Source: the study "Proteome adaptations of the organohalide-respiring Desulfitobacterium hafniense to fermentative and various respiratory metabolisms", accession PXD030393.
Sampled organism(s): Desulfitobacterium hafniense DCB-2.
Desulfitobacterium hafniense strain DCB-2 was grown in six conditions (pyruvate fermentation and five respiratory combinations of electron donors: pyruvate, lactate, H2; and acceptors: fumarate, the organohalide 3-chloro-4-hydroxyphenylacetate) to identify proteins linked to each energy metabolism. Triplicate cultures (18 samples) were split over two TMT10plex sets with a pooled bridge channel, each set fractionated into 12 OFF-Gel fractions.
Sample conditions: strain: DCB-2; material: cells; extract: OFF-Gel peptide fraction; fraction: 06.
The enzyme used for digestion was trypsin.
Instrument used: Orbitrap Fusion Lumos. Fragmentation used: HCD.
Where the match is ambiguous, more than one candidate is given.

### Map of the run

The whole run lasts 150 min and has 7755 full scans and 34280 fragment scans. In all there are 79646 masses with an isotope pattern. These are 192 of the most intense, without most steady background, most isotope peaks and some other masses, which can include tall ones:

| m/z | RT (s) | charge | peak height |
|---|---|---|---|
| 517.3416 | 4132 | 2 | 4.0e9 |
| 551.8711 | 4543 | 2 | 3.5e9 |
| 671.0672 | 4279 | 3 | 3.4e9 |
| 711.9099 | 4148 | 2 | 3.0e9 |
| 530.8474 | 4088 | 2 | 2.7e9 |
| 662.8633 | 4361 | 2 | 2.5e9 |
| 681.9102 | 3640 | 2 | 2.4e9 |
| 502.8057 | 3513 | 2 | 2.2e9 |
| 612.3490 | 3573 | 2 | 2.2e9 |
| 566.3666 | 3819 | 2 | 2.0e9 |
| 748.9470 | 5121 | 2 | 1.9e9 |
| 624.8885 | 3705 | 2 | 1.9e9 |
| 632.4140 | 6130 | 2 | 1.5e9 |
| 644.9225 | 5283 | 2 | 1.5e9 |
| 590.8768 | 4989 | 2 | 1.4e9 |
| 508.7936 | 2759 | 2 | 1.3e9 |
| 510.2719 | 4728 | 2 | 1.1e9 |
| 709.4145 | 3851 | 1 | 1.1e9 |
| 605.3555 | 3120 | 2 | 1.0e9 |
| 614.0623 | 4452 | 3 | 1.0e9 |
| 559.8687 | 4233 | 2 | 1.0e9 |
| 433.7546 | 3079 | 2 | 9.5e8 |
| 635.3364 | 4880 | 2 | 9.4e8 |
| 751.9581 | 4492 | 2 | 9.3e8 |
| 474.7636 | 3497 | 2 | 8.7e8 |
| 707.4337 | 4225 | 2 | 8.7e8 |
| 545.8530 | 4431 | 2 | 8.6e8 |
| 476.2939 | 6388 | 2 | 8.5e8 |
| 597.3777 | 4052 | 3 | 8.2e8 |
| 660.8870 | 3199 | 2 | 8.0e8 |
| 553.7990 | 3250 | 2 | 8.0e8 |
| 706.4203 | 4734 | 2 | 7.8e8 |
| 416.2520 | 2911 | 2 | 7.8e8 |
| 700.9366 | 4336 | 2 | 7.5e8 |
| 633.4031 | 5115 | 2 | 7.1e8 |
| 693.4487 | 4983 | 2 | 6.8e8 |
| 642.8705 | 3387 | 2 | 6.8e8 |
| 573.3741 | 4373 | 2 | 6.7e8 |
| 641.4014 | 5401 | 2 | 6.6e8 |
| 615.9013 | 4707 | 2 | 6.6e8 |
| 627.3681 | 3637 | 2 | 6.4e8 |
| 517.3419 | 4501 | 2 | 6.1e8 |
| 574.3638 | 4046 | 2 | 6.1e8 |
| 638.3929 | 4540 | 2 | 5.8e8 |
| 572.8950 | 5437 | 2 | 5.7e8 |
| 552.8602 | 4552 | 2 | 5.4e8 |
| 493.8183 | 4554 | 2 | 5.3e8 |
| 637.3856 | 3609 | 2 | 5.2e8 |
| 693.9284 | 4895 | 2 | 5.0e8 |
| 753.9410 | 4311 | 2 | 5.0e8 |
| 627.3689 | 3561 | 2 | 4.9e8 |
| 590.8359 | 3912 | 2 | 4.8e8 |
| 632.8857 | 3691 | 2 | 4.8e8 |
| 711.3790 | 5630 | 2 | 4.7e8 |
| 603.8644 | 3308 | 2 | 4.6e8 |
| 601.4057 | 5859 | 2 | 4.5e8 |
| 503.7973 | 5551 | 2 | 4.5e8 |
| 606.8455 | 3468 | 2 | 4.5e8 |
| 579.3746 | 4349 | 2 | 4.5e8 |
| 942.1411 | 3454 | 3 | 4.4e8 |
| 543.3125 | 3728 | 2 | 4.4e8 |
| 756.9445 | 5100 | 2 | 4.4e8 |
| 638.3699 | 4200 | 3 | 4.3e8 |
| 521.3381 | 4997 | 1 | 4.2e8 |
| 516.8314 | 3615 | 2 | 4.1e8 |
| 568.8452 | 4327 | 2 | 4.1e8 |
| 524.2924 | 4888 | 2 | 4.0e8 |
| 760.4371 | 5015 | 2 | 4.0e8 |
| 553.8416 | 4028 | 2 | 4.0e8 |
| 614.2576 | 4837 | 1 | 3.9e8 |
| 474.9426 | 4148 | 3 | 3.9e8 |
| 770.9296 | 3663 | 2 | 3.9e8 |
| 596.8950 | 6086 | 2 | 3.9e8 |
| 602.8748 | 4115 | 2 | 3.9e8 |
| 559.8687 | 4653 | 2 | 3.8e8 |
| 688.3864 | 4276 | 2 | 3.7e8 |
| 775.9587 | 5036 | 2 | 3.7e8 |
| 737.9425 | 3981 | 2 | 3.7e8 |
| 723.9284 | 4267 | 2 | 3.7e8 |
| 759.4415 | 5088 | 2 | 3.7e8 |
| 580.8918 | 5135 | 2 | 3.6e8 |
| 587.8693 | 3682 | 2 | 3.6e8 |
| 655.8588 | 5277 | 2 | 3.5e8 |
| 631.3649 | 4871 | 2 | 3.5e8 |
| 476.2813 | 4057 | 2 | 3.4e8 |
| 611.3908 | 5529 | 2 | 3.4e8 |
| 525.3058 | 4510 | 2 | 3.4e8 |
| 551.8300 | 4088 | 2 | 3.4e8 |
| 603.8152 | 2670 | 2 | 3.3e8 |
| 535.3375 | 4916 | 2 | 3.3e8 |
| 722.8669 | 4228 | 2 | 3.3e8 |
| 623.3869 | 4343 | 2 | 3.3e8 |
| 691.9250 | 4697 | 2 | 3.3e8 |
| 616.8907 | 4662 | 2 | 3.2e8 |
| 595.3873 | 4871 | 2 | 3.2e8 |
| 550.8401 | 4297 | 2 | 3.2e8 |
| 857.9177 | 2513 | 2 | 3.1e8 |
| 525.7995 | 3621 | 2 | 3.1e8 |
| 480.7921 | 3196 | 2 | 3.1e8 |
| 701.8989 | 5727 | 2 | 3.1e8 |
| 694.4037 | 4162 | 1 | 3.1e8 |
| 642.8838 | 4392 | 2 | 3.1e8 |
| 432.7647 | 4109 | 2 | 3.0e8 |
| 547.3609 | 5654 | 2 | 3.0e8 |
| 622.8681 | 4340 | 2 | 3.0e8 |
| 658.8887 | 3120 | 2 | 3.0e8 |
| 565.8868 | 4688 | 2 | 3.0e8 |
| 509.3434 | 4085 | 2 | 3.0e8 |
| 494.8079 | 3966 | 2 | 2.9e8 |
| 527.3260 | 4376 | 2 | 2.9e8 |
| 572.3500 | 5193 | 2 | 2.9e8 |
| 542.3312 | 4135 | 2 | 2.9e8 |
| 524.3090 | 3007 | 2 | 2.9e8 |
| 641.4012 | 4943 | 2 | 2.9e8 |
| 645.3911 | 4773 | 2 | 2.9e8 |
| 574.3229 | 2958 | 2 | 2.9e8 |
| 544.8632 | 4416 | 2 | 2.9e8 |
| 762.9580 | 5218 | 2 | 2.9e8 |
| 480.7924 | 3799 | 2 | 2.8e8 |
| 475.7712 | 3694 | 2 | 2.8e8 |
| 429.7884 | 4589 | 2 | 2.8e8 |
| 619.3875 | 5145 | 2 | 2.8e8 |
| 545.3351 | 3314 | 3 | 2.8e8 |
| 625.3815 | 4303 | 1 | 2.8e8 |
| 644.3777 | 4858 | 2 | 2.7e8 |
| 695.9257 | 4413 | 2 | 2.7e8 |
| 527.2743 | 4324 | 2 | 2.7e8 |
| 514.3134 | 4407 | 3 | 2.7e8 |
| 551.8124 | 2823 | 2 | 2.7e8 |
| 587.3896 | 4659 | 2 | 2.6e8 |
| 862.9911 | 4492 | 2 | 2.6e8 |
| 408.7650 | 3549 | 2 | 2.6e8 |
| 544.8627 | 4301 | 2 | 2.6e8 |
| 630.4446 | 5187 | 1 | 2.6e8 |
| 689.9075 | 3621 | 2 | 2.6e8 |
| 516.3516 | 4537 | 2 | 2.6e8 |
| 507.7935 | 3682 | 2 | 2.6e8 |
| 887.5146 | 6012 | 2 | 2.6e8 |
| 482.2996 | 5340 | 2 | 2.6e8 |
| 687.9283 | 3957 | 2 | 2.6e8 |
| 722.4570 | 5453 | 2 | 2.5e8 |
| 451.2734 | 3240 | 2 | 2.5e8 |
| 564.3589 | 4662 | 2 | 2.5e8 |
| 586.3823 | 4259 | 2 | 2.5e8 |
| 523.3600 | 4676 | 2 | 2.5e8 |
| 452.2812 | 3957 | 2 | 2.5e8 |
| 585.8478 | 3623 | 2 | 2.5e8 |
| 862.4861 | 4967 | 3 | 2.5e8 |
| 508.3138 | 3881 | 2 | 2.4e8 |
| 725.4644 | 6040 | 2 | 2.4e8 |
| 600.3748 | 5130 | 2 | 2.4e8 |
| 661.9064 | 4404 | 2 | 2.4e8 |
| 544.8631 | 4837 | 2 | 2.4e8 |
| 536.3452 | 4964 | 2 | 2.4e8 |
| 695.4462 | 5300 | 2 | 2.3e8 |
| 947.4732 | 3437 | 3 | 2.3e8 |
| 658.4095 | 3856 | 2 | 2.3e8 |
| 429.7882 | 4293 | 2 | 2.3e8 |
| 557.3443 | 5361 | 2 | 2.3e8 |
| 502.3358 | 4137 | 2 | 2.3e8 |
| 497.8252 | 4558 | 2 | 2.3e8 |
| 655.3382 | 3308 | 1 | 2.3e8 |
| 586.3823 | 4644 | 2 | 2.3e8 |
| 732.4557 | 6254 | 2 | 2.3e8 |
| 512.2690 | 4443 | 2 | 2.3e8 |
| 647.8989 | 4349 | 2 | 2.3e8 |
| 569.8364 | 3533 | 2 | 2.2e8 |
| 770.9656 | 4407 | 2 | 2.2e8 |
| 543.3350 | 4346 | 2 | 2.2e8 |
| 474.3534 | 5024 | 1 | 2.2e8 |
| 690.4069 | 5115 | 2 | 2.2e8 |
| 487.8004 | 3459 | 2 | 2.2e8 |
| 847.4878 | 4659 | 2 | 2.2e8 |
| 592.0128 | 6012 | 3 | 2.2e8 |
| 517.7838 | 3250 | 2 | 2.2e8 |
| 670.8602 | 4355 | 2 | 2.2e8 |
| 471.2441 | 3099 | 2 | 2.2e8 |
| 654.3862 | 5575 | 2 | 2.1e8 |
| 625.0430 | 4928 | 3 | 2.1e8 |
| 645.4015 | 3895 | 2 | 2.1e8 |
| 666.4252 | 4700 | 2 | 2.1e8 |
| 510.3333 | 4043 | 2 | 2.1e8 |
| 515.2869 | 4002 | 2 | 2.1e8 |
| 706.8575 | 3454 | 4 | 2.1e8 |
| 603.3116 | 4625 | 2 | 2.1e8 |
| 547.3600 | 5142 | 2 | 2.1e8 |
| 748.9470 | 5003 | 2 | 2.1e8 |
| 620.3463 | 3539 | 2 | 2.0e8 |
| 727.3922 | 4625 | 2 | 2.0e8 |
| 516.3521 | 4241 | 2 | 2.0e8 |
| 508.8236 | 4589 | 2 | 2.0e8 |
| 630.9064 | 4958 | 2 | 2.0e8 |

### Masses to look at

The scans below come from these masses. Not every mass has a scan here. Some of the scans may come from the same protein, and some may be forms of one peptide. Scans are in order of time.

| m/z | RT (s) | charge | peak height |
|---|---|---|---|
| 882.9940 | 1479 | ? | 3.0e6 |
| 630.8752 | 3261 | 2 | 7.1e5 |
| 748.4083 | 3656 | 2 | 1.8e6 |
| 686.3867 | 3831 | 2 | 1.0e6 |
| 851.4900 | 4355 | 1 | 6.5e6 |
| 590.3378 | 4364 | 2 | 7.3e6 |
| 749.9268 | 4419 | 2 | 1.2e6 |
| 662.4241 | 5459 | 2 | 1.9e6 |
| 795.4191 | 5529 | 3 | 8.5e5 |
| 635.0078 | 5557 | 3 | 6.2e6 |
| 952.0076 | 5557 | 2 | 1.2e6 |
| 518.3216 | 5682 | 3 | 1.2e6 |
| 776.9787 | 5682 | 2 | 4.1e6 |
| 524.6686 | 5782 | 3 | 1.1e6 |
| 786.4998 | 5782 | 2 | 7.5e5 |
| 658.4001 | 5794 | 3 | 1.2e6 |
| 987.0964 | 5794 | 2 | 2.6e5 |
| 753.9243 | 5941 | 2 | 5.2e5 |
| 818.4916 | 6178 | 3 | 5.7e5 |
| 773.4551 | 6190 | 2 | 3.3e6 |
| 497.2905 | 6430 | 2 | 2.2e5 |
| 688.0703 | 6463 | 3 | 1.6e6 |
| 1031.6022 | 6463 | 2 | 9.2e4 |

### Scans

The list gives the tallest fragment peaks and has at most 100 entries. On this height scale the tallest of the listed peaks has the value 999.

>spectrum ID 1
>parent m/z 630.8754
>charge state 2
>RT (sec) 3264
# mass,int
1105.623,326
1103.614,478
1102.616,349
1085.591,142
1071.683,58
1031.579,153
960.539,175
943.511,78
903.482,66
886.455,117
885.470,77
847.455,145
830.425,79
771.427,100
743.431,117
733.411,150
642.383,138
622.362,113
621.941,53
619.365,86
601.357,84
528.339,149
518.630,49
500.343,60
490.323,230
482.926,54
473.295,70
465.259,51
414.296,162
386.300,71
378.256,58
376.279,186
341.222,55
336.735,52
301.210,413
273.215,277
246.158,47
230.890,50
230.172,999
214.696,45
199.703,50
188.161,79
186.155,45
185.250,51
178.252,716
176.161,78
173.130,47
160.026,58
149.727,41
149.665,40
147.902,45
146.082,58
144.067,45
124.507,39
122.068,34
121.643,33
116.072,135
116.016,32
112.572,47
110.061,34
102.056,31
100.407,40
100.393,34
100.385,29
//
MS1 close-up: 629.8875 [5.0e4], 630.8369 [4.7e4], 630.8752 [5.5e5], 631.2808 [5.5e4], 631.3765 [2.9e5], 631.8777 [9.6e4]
Top hit: (tmt)-ALNNENK(tmt), 0.99
Identified fragments: 102.056 E immonium | 230.172 intact tag | 273.215 a1+ | 301.210 b1+ | 376.279 y1+ | 386.300 a2+ | 414.296 b2+ | 473.295 y2-NH3+ | 490.323 y2+ | 500.343 a3+ | 528.339 b3+ | 601.357 y3-H2O+ | 619.365 y3+ | 622.362 parent-NH3++ | 642.383 b4+ | 733.411 y4+ | 743.431 a5+ | 771.427 b5+ | 830.425 y5-NH3+ | 847.455 y5+ | 885.470 b6+ | 943.511 y6-NH3+ | 960.539 y6+

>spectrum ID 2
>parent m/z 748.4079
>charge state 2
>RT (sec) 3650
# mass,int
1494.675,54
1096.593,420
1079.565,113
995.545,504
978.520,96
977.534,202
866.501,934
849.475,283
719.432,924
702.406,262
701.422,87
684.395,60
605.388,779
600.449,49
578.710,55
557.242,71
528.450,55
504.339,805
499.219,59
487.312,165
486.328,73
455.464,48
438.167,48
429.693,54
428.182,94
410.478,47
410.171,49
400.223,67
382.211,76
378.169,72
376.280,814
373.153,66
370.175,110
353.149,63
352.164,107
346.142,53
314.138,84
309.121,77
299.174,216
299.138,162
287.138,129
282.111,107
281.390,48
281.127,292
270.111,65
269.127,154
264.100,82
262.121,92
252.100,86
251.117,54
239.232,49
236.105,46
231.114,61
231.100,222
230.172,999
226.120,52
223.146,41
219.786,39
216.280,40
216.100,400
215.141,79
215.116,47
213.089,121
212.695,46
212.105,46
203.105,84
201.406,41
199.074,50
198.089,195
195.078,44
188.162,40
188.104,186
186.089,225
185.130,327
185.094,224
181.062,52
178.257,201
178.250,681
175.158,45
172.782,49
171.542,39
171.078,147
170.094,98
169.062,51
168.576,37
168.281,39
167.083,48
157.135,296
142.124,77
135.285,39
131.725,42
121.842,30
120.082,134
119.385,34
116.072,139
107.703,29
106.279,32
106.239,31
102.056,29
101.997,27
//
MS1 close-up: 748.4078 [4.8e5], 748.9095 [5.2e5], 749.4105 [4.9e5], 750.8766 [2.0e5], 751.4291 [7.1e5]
Top hit: IANTTEFNTQK(tmt), 0.99
Identified fragments: 102.056 E immonium | 120.082 F immonium | 157.135 a2+ | 185.094 internal-TT-H2O | 185.130 b2+ | 186.089 internal-AN | 188.104 internal-NT-CO | 198.089 internal-NT-H2O | 203.105 internal-TT | 213.089 internal-TE-H2O | 216.100 internal-NT | 230.172 intact tag | 231.100 internal-TE | 262.121 internal-FN | 269.127 internal-ANT-H2O | 287.138 internal-ANT | 299.174 b3+ | 376.280 y1+ | 378.169 internal-TEF | 382.211 b4-H2O+ | 400.223 b4+ | 486.328 y2-H2O+ | 487.312 y2-NH3+ | 504.339 y2+ | 605.388 y3+ | 701.422 y4-H2O+ | 702.406 y4-NH3+ | 719.432 y4+ | 849.475 y5-NH3+ | 866.501 y5+ | 977.534 y6-H2O+ | 978.520 y6-NH3+ | 995.545 y6+ | 1079.565 y7-NH3+ | 1096.593 y7+

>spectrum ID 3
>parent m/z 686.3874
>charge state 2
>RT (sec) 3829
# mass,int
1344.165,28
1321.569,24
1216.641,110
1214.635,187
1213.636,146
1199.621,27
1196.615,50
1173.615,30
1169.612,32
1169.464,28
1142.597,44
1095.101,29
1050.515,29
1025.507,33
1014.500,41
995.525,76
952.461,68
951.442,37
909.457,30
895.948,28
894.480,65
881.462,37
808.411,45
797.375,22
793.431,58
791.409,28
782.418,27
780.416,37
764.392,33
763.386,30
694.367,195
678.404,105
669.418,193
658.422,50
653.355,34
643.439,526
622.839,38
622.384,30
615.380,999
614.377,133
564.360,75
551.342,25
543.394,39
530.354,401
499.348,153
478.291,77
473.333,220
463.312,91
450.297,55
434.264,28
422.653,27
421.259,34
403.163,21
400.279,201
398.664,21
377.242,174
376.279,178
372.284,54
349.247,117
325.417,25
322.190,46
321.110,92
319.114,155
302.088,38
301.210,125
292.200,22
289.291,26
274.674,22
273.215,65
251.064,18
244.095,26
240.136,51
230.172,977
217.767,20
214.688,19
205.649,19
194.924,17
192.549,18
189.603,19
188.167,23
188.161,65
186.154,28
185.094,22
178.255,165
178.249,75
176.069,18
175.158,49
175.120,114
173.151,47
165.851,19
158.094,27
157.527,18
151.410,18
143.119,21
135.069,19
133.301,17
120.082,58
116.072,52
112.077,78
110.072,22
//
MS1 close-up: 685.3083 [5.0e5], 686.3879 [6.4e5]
Top hit: (tmt)-FTTN(deam)NTSK(tmt), 0.99
Identified fragments: 120.082 F immonium | 230.172 intact tag | 349.247 a1+ | 376.279 y1+ | 377.242 b1+ | 450.297 a2+ | 463.312 y2+ | 478.291 b2+ | 551.342 a3+ | 564.360 y3+ | 678.404 y4+ | 694.367 b4+ | 780.416 a5+ | 793.431 y5+ | 808.411 b5+ | 881.462 a6+ | 894.480 y6+ | 909.457 b6+ | 995.525 y7+

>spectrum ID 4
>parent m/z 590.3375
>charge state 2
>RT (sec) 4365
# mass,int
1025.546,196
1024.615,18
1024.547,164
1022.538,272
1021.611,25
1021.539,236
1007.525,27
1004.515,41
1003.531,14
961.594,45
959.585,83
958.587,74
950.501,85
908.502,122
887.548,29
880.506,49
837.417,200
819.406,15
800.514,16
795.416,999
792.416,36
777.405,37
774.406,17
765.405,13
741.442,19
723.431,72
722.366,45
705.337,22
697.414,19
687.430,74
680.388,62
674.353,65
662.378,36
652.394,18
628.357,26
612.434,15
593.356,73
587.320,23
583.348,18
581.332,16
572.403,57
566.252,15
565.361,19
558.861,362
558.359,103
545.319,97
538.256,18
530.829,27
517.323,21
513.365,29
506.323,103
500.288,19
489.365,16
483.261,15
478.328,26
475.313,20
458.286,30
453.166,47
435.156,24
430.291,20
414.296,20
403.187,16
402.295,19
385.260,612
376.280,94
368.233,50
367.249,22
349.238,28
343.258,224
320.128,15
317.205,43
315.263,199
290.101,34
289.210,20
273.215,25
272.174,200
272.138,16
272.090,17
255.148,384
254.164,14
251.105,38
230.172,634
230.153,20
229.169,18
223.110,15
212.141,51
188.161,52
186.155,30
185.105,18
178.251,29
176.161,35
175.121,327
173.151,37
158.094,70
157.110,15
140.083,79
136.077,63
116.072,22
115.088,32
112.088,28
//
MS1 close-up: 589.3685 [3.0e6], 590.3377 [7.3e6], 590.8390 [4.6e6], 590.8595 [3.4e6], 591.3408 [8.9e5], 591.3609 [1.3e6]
Top hit: (tmt)-IYSSDLPR, 0.99
Identified fragments: 112.088 R-NH3 immonium | 136.077 Y immonium | 157.110 y1-H2O+ | 158.094 y1-NH3+ | 175.121 y1+ | 223.110 internal-YS-CO | 230.172 intact tag | 251.105 internal-YS | 254.164 y2-H2O+ | 255.148 y2-NH3+ | 272.090 internal-SSD-H2O | 272.174 y2+ | 290.101 internal-SSD | 315.263 a1+ | 343.258 b1+ | 367.249 y3-H2O+ | 368.233 y3-NH3+ | 385.260 y3+ | 403.187 internal-SSDL | 453.166 internal-YSSD | 478.328 a2+ | 483.261 y4-NH3+ | 500.288 y4+ | 506.323 b2+ | 565.361 a3+ | 581.332 parent-H2O++ | 587.320 y5+ | 593.356 b3+ | 652.394 a4+ | 662.378 b4-H2O+ | 674.353 y6+ | 680.388 b4+ | 777.405 b5-H2O+ | 795.416 b5+ | 819.406 y7-H2O+ | 837.417 y7+ | 880.506 a6+ | 908.502 b6+

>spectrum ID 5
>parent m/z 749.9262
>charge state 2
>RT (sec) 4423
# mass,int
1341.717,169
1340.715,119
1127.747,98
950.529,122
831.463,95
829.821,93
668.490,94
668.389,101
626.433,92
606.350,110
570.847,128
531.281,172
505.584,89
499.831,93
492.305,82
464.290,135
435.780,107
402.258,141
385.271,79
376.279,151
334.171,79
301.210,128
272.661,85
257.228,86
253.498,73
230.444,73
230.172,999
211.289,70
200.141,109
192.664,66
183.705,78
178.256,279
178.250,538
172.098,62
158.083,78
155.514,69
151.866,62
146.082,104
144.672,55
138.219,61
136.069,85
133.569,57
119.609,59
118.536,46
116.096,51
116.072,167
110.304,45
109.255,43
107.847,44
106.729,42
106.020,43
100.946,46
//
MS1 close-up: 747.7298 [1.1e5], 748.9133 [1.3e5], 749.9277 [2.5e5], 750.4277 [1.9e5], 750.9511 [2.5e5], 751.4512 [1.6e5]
Top hit: (tmt)-ATFGPQYEK(tmt), 0.90
Identified fragments: 230.172 intact tag | 301.210 b1+ | 376.279 y1+ | 402.258 b2+ | 606.350 b4+ | 668.389 y3+ | 831.463 b6+ | 950.529 y6+

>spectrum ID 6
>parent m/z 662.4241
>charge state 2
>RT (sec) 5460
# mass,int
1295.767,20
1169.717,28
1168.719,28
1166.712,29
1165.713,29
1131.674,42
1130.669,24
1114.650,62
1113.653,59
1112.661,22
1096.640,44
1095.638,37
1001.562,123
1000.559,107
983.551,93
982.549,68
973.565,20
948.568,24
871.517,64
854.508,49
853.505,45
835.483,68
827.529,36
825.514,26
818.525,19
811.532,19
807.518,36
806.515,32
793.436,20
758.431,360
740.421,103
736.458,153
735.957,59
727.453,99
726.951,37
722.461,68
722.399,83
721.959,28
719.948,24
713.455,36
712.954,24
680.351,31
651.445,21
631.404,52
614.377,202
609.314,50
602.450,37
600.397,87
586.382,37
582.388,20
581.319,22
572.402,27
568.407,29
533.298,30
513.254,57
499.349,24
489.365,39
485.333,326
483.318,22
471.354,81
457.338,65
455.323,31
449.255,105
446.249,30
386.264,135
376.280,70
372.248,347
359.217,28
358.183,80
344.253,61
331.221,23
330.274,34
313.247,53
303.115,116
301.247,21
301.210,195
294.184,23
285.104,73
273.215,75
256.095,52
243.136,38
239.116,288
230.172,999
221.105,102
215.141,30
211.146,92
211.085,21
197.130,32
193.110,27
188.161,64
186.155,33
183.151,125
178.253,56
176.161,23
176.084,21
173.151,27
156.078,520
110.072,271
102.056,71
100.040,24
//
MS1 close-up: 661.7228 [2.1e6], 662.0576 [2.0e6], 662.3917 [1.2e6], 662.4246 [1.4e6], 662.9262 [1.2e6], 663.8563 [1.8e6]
Top hit: (tmt)-ESYLIIK(tmt), 0.90
Identified fragments: 102.056 E immonium | 230.172 intact tag | 331.221 a1+ | 359.217 b1+ | 376.280 y1+ | 446.249 b2+ | 471.354 y2-H2O+ | 483.318 y6++ | 489.365 y2+ | 581.319 a3+ | 602.450 y3+ | 609.314 b3+ | 722.399 b4+ | 835.483 b5+ | 948.568 b6+

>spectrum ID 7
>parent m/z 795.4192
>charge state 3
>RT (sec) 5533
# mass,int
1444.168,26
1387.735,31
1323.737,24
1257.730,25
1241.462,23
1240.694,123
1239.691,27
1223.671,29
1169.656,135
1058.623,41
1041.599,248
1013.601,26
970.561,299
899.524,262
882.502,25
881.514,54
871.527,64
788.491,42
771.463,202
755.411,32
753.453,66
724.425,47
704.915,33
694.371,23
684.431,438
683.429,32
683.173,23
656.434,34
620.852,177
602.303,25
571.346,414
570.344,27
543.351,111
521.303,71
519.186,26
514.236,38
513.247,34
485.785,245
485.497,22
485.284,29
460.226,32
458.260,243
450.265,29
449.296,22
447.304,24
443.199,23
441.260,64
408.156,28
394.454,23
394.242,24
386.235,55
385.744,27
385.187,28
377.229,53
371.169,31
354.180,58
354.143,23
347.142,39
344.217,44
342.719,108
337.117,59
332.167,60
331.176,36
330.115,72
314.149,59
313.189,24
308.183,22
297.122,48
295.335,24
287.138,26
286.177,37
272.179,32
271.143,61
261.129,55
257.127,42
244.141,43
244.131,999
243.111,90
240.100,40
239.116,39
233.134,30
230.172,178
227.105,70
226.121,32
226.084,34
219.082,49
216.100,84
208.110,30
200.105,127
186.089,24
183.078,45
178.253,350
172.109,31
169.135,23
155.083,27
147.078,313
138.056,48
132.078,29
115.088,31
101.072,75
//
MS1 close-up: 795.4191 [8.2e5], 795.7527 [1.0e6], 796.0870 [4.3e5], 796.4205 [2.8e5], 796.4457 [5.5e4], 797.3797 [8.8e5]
Top hit: (tmt)-NNILSQAAQAM(ox)LAQANQQPQ, 0.99
Identified fragments: 101.072 Q immonium | 147.078 y1+ | 172.109 internal-QA-CO | 186.089 internal-AN | 200.105 internal-QA | 216.100 internal-SQ | 219.082 internal-AM(ox) | 226.121 y2-H2O+ | 227.105 y2-NH3+ | 230.172 intact tag | 233.134 internal-M(ox)L-CO | 243.111 internal-NQ | 244.131 y2+ | 257.127 internal-QQ | 261.129 internal-M(ox)L | 271.143 internal-QAA | 287.138 internal-SQA | 313.189 internal-LAQ | 314.149 internal-QAN | 332.167 internal-AM(ox)L | 344.217 b1+ | 347.142 internal-QAM(ox) | 354.180 y3-H2O+ | 371.169 internal-NQQ | 385.187 internal-AQAN | 458.260 b2+ | 460.226 internal-QAM(ox)L | 543.351 a3+ | 571.346 b3+ | 656.434 a4+ | 684.431 b4+ | 753.453 b5-H2O+ | 771.463 b5+ | 871.527 a6+ | 881.514 b6-H2O+ | 882.502 b6-NH3+ | 899.524 b6+ | 970.561 b7+ | 1013.601 a8+ | 1041.599 b8+ | 1169.656 b9+ | 1223.671 b10-NH3+ | 1240.694 b10+ | 1323.737 b11-CH4SO+ | 1387.735 b11+

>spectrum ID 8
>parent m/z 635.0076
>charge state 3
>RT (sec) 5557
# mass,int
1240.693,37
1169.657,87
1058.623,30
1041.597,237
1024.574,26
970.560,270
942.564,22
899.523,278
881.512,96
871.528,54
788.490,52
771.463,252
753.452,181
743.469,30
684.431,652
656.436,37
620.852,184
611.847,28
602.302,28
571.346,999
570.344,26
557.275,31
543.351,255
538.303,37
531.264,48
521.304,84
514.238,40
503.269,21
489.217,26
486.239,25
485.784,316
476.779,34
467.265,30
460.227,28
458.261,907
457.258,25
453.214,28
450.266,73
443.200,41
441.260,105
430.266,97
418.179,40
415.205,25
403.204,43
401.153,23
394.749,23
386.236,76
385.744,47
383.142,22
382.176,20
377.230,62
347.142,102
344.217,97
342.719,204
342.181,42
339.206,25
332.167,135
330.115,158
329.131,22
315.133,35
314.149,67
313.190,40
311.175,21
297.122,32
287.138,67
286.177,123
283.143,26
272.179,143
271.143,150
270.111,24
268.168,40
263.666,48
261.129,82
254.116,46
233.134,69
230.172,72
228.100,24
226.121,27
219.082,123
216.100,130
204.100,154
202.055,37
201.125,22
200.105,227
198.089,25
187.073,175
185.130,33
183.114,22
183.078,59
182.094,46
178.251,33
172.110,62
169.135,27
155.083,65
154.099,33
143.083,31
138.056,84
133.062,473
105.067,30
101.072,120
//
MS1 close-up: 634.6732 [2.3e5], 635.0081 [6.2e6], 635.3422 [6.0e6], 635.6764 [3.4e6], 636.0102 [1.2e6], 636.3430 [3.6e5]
Relative to scan 7, the neutral mass is about 481.23 Da lighter. Recurring here: scan 7's b3+, b4+, b5+, b6+, b7+, b8+, b9+ and b10+.
Top hit: (tmt)-NNILSQAAQAM(ox)LAQAN, 0.99
Identified fragments: 101.072 Q immonium | 133.062 y1+ | 143.083 internal-AA | 172.110 internal-QA-CO | 183.114 internal-LS-H2O | 185.130 internal-LA | 187.073 y2-NH3+ | 198.089 internal-SQ-H2O | 200.105 internal-QA | 201.125 internal-LS | 204.100 y2+ | 216.100 internal-SQ | 219.082 internal-AM(ox) | 230.172 intact tag | 233.134 internal-M(ox)L-CO | 261.129 internal-M(ox)L | 271.143 internal-QAA | 287.138 internal-SQA | 313.190 internal-LAQ | 314.149 y3-H2O+ | 315.133 y3-NH3+ | 332.167 internal-AM(ox)L | 342.181 internal-AAQA | 344.217 b1+ | 347.142 internal-QAM(ox) | 403.204 internal-AM(ox)LA | 418.179 internal-AQAM(ox) | 430.266 a2+ | 458.261 b2+ | 460.227 internal-QAM(ox)L | 543.351 a3+ | 571.346 b3+ | 656.436 a4+ | 684.431 b4+ | 743.469 a5+ | 753.452 b5-H2O+ | 771.463 b5+ | 871.528 a6+ | 881.512 b6-H2O+ | 899.523 b6+ | 942.564 a7+ | 970.560 b7+ | 1024.574 b8-NH3+ | 1041.597 b8+ | 1169.657 b9+ | 1240.693 b10+

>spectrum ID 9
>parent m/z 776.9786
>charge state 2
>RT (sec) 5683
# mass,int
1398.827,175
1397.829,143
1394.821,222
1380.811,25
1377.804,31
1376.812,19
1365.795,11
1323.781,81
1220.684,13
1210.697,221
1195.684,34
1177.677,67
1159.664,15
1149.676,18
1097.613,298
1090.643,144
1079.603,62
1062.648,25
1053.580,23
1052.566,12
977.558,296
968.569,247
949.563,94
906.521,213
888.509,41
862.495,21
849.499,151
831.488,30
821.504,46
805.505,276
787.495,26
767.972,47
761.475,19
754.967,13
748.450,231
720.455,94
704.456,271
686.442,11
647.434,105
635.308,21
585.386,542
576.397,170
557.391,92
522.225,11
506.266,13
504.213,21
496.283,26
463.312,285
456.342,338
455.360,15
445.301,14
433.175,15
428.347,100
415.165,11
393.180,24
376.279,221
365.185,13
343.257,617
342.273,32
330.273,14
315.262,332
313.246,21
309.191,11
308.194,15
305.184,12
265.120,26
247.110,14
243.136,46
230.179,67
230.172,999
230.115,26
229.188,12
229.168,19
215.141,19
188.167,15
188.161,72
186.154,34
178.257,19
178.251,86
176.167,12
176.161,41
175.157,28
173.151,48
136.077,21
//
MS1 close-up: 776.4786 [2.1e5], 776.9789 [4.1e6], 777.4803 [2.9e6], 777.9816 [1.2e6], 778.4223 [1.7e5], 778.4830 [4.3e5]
Top hit: (tmt)-LIEYTGALSK(tmt), 0.99
Identified fragments: 136.077 Y immonium | 215.141 internal-IE-CO | 230.115 internal-TGA | 230.172 intact tag | 243.136 internal-IE | 247.110 internal-YT-H2O | 265.120 internal-YT | 315.262 a1+ | 343.257 b1+ | 376.279 y1+ | 393.180 internal-YTGA | 428.347 a2+ | 445.301 y2-H2O+ | 456.342 b2+ | 463.312 y2+ | 557.391 a3+ | 576.397 y3+ | 585.386 b3+ | 647.434 y4+ | 686.442 y5-H2O+ | 704.456 y5+ | 720.455 a4+ | 748.450 b4+ | 767.972 parent-H2O++ | 787.495 y6-H2O+ | 805.505 y6+ | 821.504 a5+ | 831.488 b5-H2O+ | 849.499 b5+ | 888.509 b6-H2O+ | 906.521 b6+ | 949.563 a7+ | 968.569 y7+ | 977.558 b7+ | 1062.648 a8+ | 1079.603 y8-H2O+ | 1090.643 b8+ | 1097.613 y8+ | 1149.676 a9+ | 1159.664 b9-H2O+ | 1177.677 b9+ | 1210.697 y9+

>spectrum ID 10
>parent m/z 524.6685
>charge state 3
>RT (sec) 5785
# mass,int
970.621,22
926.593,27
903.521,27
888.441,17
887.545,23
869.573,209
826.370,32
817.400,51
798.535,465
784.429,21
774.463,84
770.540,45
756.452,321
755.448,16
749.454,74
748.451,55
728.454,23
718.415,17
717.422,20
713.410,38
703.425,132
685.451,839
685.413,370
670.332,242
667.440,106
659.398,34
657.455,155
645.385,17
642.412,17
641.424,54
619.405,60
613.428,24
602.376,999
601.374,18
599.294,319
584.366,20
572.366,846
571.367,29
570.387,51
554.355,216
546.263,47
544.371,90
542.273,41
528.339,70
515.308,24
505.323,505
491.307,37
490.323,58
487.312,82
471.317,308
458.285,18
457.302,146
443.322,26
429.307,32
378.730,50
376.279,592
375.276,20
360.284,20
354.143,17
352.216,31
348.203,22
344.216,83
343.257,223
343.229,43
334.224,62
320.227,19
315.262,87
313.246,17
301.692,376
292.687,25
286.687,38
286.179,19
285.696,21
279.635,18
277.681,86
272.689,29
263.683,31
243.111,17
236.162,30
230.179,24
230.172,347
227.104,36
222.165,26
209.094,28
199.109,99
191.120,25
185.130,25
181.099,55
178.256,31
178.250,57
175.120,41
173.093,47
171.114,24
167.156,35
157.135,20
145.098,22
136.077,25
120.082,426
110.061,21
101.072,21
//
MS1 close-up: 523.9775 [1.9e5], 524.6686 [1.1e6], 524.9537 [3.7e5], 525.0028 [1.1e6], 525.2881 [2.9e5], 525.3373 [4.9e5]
Top hit: (tmt)-IQTLLATPEK(tmt), 0.99
Identified fragments: 101.072 Q immonium | 145.098 internal-AT-CO | 157.135 internal-LA-CO | 171.114 internal-TP-CO | 173.093 internal-AT | 181.099 internal-TP-H2O | 185.130 internal-LA | 199.109 internal-TP | 209.094 internal-PE-H2O | 227.104 internal-PE | 230.172 intact tag | 286.179 internal-LAT | 292.687 y3-H2O++ | 301.692 y3++ | 315.262 a1+ | 343.257 b1+ | 352.216 y4++ | 376.279 y1+ | 378.730 y5-H2O++ | 443.322 a2+ | 471.317 b2+ | 487.312 y2-H2O+ | 505.323 y2+ | 544.371 a3+ | 554.355 b3-H2O+ | 572.366 b3+ | 584.366 y3-H2O+ | 602.376 y3+ | 657.455 a4+ | 667.440 b4-H2O+ | 685.413 y4-H2O+ | 685.451 b4+ | 703.425 y4+ | 756.452 y5-H2O+ | 770.540 a5+ | 774.463 y5+ | 798.535 b5+ | 869.573 b6+ | 887.545 y6+ | 970.621 b7+

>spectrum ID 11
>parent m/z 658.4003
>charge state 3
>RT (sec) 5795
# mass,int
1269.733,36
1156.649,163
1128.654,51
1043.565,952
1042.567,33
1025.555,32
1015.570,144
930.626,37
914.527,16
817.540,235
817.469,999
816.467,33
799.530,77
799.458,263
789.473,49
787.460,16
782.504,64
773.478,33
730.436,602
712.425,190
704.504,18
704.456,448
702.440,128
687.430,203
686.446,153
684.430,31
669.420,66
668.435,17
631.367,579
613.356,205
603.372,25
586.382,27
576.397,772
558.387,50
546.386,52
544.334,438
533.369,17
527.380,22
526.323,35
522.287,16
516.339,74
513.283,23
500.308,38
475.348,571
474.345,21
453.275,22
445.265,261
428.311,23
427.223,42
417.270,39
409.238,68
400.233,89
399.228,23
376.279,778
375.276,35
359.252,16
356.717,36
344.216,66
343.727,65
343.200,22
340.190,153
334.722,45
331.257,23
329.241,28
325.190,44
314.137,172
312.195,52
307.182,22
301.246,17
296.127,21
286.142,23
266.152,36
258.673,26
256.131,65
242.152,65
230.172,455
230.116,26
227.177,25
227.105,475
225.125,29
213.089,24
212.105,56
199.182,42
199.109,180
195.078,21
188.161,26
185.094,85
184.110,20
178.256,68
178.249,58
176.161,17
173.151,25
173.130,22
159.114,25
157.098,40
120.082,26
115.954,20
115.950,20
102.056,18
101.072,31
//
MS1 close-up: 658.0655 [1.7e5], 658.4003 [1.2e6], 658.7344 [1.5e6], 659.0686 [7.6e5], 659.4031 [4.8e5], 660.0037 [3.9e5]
Top hit: (tmt)-NTVSVSPEILQTVK(tmt), 0.99
Identified fragments: 101.072 Q immonium | 102.056 E immonium | 157.098 internal-SP-CO | 185.094 internal-SP | 199.109 internal-PE-CO | 199.182 internal-IL-CO | 212.105 internal-QT-H2O | 227.105 internal-PE | 227.177 internal-IL | 230.116 internal-QT | 230.172 intact tag | 242.152 internal-LQ | 296.127 internal-SPE-H2O | 314.137 internal-SPE | 325.190 internal-LQT-H2O | 340.190 internal-PEI | 343.200 internal-LQT | 343.727 y4-H2O++ | 344.216 b1+ | 359.252 y1-NH3+ | 376.279 y1+ | 417.270 a2+ | 427.223 internal-SPEI | 445.265 b2+ | 453.275 internal-PEIL | 475.348 y2+ | 516.339 a3+ | 526.323 b3-H2O+ | 544.334 b3+ | 558.387 y3-H2O+ | 576.397 y3+ | 603.372 a4+ | 613.356 b4-H2O+ | 631.367 b4+ | 686.446 y4-H2O+ | 687.430 y4-NH3+ | 702.440 a5+ | 704.456 y4+ | 712.425 b5-H2O+ | 730.436 b5+ | 789.473 a6+ | 799.458 b6-H2O+ | 799.530 y5-H2O+ | 817.469 b6+ | 817.540 y5+ | 914.527 b7+ | 930.626 y6+ | 1015.570 a8+ | 1025.555 b8-H2O+ | 1043.565 b8+ | 1128.654 a9+ | 1156.649 b9+ | 1269.733 b10+

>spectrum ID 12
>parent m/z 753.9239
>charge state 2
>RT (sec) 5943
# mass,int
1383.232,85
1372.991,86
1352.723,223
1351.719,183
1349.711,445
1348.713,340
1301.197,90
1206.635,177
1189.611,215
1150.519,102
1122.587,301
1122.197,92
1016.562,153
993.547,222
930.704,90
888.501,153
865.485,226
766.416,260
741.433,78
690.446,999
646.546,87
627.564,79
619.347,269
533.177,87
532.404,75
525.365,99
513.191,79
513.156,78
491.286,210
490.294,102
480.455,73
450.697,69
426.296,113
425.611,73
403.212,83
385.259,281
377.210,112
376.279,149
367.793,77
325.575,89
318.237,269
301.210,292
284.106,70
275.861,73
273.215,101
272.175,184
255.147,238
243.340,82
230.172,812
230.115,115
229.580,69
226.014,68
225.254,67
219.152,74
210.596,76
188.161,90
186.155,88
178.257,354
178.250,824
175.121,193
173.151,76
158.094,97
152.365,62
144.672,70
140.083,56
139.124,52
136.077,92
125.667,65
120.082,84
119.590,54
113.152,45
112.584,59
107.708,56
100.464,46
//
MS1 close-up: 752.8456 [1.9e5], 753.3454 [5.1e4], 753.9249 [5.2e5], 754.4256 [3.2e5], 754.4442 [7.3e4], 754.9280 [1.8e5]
Top hit: (tmt)-AW(kyn)QFVQELPR, 0.90
Identified fragments: 120.082 F immonium | 158.094 y1-NH3+ | 175.121 y1+ | 230.172 intact tag | 255.147 y2-NH3+ | 272.175 y2+ | 273.215 a1+ | 301.210 b1+ | 385.259 y3+ | 491.286 b2+ | 619.347 b3+ | 741.433 y6+ | 766.416 b4+ | 865.485 b5+ | 888.501 y7+ | 993.547 b6+ | 1016.562 y8+ | 1122.587 b7+ | 1189.611 y9-NH3+ | 1206.635 y9+

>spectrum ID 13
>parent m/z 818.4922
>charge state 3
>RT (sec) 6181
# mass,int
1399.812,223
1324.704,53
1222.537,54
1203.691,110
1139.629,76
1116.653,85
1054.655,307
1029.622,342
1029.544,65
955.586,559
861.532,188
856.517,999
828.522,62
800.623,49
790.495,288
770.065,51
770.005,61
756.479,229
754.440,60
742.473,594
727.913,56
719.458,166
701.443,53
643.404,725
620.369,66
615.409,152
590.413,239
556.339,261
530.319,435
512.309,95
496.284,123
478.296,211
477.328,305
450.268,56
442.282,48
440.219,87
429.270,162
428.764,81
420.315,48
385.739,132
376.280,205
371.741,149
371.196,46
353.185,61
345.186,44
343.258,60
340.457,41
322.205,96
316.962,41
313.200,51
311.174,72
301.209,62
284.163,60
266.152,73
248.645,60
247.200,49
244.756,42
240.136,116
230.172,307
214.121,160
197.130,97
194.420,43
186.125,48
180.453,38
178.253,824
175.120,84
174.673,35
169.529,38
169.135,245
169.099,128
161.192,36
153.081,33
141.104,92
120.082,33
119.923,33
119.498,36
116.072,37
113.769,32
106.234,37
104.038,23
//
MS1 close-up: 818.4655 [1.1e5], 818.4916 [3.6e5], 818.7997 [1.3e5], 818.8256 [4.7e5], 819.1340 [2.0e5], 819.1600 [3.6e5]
Top hit: (tmt)-AQTIVNVVPVSSPAAAELTK(tmt), 0.99
Identified fragments: 141.104 internal-PA-CO | 169.099 internal-PA | 169.135 internal-VP-CO | 186.125 internal-VN-CO | 197.130 internal-VP | 214.121 internal-VN | 230.172 intact tag | 240.136 internal-PAA | 266.152 internal-PVS-H2O | 284.163 internal-PVS | 301.209 b1+ | 311.174 internal-PAAA | 371.196 internal-PVSS | 376.280 y1+ | 429.270 b2+ | 440.219 internal-PAAAE | 477.328 y2+ | 512.309 b3-H2O+ | 530.319 b3+ | 590.413 y3+ | 615.409 a4+ | 643.404 b4+ | 701.443 y4-H2O+ | 719.458 y4+ | 742.473 b5+ | 790.495 y5+ | 828.522 a6+ | 856.517 b6+ | 861.532 y6+ | 955.586 b7+ | 1029.622 y8+ | 1054.655 b8+ | 1116.653 y9+ | 1203.691 y10+ | 1399.812 y12+

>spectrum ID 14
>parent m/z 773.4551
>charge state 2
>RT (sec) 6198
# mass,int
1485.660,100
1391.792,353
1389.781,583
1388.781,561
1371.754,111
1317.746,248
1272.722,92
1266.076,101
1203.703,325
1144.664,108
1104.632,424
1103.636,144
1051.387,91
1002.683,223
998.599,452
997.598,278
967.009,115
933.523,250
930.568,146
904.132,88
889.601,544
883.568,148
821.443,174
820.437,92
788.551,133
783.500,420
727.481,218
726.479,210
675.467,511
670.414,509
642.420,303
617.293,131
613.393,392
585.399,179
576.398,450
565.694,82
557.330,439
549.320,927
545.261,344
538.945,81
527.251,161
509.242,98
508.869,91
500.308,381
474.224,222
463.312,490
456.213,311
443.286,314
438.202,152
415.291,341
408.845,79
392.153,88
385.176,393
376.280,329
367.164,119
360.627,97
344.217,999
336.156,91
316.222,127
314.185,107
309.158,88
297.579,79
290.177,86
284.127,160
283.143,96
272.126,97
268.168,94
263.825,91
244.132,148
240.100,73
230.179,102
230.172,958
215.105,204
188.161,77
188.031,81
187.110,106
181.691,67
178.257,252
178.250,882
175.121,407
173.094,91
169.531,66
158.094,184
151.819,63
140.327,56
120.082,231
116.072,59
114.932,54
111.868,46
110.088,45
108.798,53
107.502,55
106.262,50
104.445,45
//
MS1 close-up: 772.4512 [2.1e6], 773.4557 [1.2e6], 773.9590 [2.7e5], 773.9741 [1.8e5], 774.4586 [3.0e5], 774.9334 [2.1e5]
Top hit: (tmt)-NVGLIGVDFAGVR, 0.99
Identified fragments: 120.082 F immonium | 158.094 y1-NH3+ | 175.121 y1+ | 230.172 intact tag | 272.126 internal-GVD | 314.185 y3-NH3+ | 316.222 a1+ | 344.217 b1+ | 415.291 a2+ | 443.286 b2+ | 500.308 b3+ | 549.320 y5+ | 585.399 a4+ | 613.393 b4+ | 726.479 b5+ | 783.500 b6+ | 820.437 y8+ | 933.523 y9+ | 997.598 b8+ | 1103.636 y11+ | 1144.664 b9+ | 1272.722 b11+

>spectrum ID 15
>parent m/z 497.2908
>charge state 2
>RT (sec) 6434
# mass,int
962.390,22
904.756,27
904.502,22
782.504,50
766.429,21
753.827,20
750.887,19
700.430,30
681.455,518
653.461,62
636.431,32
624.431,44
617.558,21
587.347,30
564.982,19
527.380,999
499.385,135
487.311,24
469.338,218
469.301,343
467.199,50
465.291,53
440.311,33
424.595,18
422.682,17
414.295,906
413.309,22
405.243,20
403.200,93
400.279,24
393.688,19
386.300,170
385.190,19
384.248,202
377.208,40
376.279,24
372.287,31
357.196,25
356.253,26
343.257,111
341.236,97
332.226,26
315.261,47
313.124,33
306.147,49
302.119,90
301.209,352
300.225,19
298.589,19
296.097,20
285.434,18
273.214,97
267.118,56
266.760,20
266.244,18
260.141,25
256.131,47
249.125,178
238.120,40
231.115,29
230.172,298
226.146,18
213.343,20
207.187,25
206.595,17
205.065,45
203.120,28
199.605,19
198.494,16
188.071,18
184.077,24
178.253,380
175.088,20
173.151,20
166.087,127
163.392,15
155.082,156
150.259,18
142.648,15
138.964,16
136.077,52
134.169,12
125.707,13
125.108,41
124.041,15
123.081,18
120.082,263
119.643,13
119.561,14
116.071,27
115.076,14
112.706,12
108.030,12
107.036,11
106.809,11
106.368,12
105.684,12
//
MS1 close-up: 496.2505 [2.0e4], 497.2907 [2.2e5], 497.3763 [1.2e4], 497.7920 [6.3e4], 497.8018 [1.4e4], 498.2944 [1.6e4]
Top hit: (tmt)-ALLPGM(ox)F, 0.98
Identified fragments: 120.082 F immonium | 155.082 internal-PG | 166.087 y1+ | 205.065 internal-GM(ox) | 230.172 intact tag | 249.125 y2-CH4SO+ | 273.214 a1+ | 301.209 b1+ | 302.119 internal-PGM(ox) | 306.147 y3-CH4SO+ | 313.124 y2+ | 386.300 a2+ | 403.200 y4-CH4SO+ | 414.295 b2+ | 465.291 parent-CH4SO++ | 467.199 y4+ | 499.385 a3+ | 527.380 b3+ | 624.431 b4+ | 653.461 a5+ | 681.455 b5+

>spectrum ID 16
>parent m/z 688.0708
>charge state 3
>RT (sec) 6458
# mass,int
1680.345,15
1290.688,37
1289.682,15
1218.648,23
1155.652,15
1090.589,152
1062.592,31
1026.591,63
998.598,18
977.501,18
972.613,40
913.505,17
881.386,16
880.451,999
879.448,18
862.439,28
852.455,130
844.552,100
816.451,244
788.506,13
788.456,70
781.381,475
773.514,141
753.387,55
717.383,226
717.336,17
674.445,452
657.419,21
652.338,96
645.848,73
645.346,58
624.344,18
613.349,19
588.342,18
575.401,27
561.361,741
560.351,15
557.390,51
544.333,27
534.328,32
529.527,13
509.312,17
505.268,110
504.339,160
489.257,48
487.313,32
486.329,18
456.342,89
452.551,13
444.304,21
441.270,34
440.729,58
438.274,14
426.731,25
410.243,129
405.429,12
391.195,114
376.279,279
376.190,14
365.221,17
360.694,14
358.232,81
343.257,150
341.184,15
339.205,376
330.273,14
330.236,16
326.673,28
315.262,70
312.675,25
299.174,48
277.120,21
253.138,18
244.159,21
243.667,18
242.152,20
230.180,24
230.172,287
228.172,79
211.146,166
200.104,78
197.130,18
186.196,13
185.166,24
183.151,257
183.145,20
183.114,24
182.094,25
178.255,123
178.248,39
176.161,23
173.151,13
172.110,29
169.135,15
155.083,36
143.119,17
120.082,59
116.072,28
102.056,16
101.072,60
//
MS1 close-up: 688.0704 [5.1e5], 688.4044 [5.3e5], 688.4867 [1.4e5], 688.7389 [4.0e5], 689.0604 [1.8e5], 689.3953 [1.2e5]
Top hit: (tmt)-QM(ox)FEVPIQAVIGQK(tmt), 0.99
Identified fragments: 101.072 Q immonium | 102.056 E immonium | 120.082 F immonium | 169.135 internal-VP-CO | 172.110 internal-QA-CO | 183.151 internal-PI-CO | 197.130 internal-VP | 200.104 internal-QA | 211.146 internal-PI | 230.172 intact tag | 242.152 internal-IQ | 244.159 y2-NH3++ | 277.120 internal-FE | 299.174 internal-QAV | 330.236 a1+ | 339.205 internal-PIQ | 358.232 b1+ | 376.190 internal-FEV | 376.279 y1+ | 410.243 internal-PIQA | 438.274 internal-VPIQ | 441.270 b2-CH4SO+ | 486.329 y2-H2O+ | 487.313 y2-NH3+ | 504.339 y2+ | 505.268 b2+ | 509.312 internal-PIQAV | 544.333 y3-NH3+ | 561.361 y3+ | 588.342 b3-CH4SO+ | 624.344 a3+ | 652.338 b3+ | 657.419 y4-NH3+ | 674.445 y4+ | 717.383 b4-CH4SO+ | 753.387 a4+ | 773.514 y5+ | 781.381 b4+ | 816.451 b5-CH4SO+ | 844.552 y6+ | 852.455 a5+ | 862.439 b5-H2O+ | 880.451 b5+ | 913.505 b6-CH4SO+ | 972.613 y7+ | 977.501 b6+ | 1026.591 b7-CH4SO+ | 1062.592 a7+ | 1090.589 b7+ | 1218.648 b8+ | 1289.682 b9+

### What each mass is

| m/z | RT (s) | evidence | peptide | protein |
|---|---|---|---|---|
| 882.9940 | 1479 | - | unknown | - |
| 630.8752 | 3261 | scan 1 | (tmt)-ALNNENK(tmt) | Nucleotide sugar dehydrogenase (B8FWK7) |
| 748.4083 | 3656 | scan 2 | IANTTEFNTQK(tmt) | Flagellin (B8FTV4) |
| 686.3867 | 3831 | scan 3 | (tmt)-FTTN(deam)NTSK(tmt) | Nucleotide sugar dehydrogenase (B8FWK7) |
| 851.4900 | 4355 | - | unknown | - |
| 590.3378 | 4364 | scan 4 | (tmt)-IYSSDLPR | Phosphoglycerate mutase (B8FYT9) |
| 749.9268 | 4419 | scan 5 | (tmt)-ATFGPQYEK(tmt) | Penicillin-binding protein 2 (B8FVF1) |
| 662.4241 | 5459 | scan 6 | (tmt)-ESYLIIK(tmt) | Cytochrome b561 bacterial/Ni-hydrogenase domain-containing protein (B8FVJ8) |
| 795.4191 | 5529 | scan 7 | (tmt)-NNILSQAAQAM(ox)LAQANQQPQ | Flagellin (B8FTV4) |
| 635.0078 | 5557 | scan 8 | (tmt)-NNILSQAAQAM(ox)LAQAN | Flagellin (B8FTV4) |
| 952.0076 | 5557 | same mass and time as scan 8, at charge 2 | (tmt)-NNILSQAAQAM(ox)LAQAN | Flagellin (B8FTV4) |
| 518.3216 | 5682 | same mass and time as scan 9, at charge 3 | (tmt)-LIEYTGALSK(tmt) | lepA |
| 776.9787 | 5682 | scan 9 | (tmt)-LIEYTGALSK(tmt) | lepA |
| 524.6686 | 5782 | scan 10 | (tmt)-IQTLLATPEK(tmt) | Nucleotidyl transferase AbiEii/AbiGii toxin family protein (B8FXQ0) |
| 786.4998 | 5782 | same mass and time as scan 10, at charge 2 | (tmt)-IQTLLATPEK(tmt) | Nucleotidyl transferase AbiEii/AbiGii toxin family protein (B8FXQ0) |
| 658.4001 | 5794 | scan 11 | (tmt)-NTVSVSPEILQTVK(tmt) | Penicillin-binding protein 2 (B8FVF1) |
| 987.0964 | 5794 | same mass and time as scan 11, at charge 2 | (tmt)-NTVSVSPEILQTVK(tmt) | Penicillin-binding protein 2 (B8FVF1) |
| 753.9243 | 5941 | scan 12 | (tmt)-AW(kyn)QFVQELPR | Phosphoglycerate mutase (B8FYT9) |
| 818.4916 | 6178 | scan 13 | (tmt)-AQTIVNVVPVSSPAAAELTK(tmt) | Nucleotide sugar dehydrogenase (B8FWK7) |
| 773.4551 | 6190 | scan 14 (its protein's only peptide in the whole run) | (tmt)-NVGLIGVDFAGVR | Cyclase family protein (B8FU27) (rests on one peptide) |
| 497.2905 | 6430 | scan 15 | (tmt)-ALLPGM(ox)F | Cytochrome b561 bacterial/Ni-hydrogenase domain-containing protein (B8FVJ8) |
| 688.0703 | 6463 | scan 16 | (tmt)-QM(ox)FEVPIQAVIGQK(tmt) | lepA |
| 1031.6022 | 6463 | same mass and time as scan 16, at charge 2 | (tmt)-QM(ox)FEVPIQAVIGQK(tmt) | lepA |

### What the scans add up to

- Scans 1, 3 and 13: 3 peptides of Nucleotide sugar dehydrogenase (Dhaf_4504, B8FWK7). These scans cover residues 186-193, 211-230 and 328-334 of its 451 residues.
- Scans 2, 7 and 8: 3 peptides of Flagellin (Dhaf_4189, B8FTV4). These scans cover residues 124-134 and 359-378 of its 385 residues.
- Scans 4 and 12: 2 peptides of Phosphoglycerate mutase (Dhaf_2989, B8FYT9). These scans cover residues 51-58 and 130-139 of its 217 residues.
- Scans 5 and 11: 2 peptides of Penicillin-binding protein 2 (Dhaf_4348, B8FVF1). These scans cover residues 466-474 and 590-603 of its 697 residues.
- Scans 6 and 15: 2 peptides of Cytochrome b561 bacterial/Ni-hydrogenase domain-containing protein (Dhaf_4395, B8FVJ8). These scans cover residues 104-110 and 196-202 of its 251 residues.
- Scans 9 and 16: 2 peptides of Elongation factor 4 (lepA, B8FUP2). These scans cover residues 28-37 and 527-540 of its 601 residues.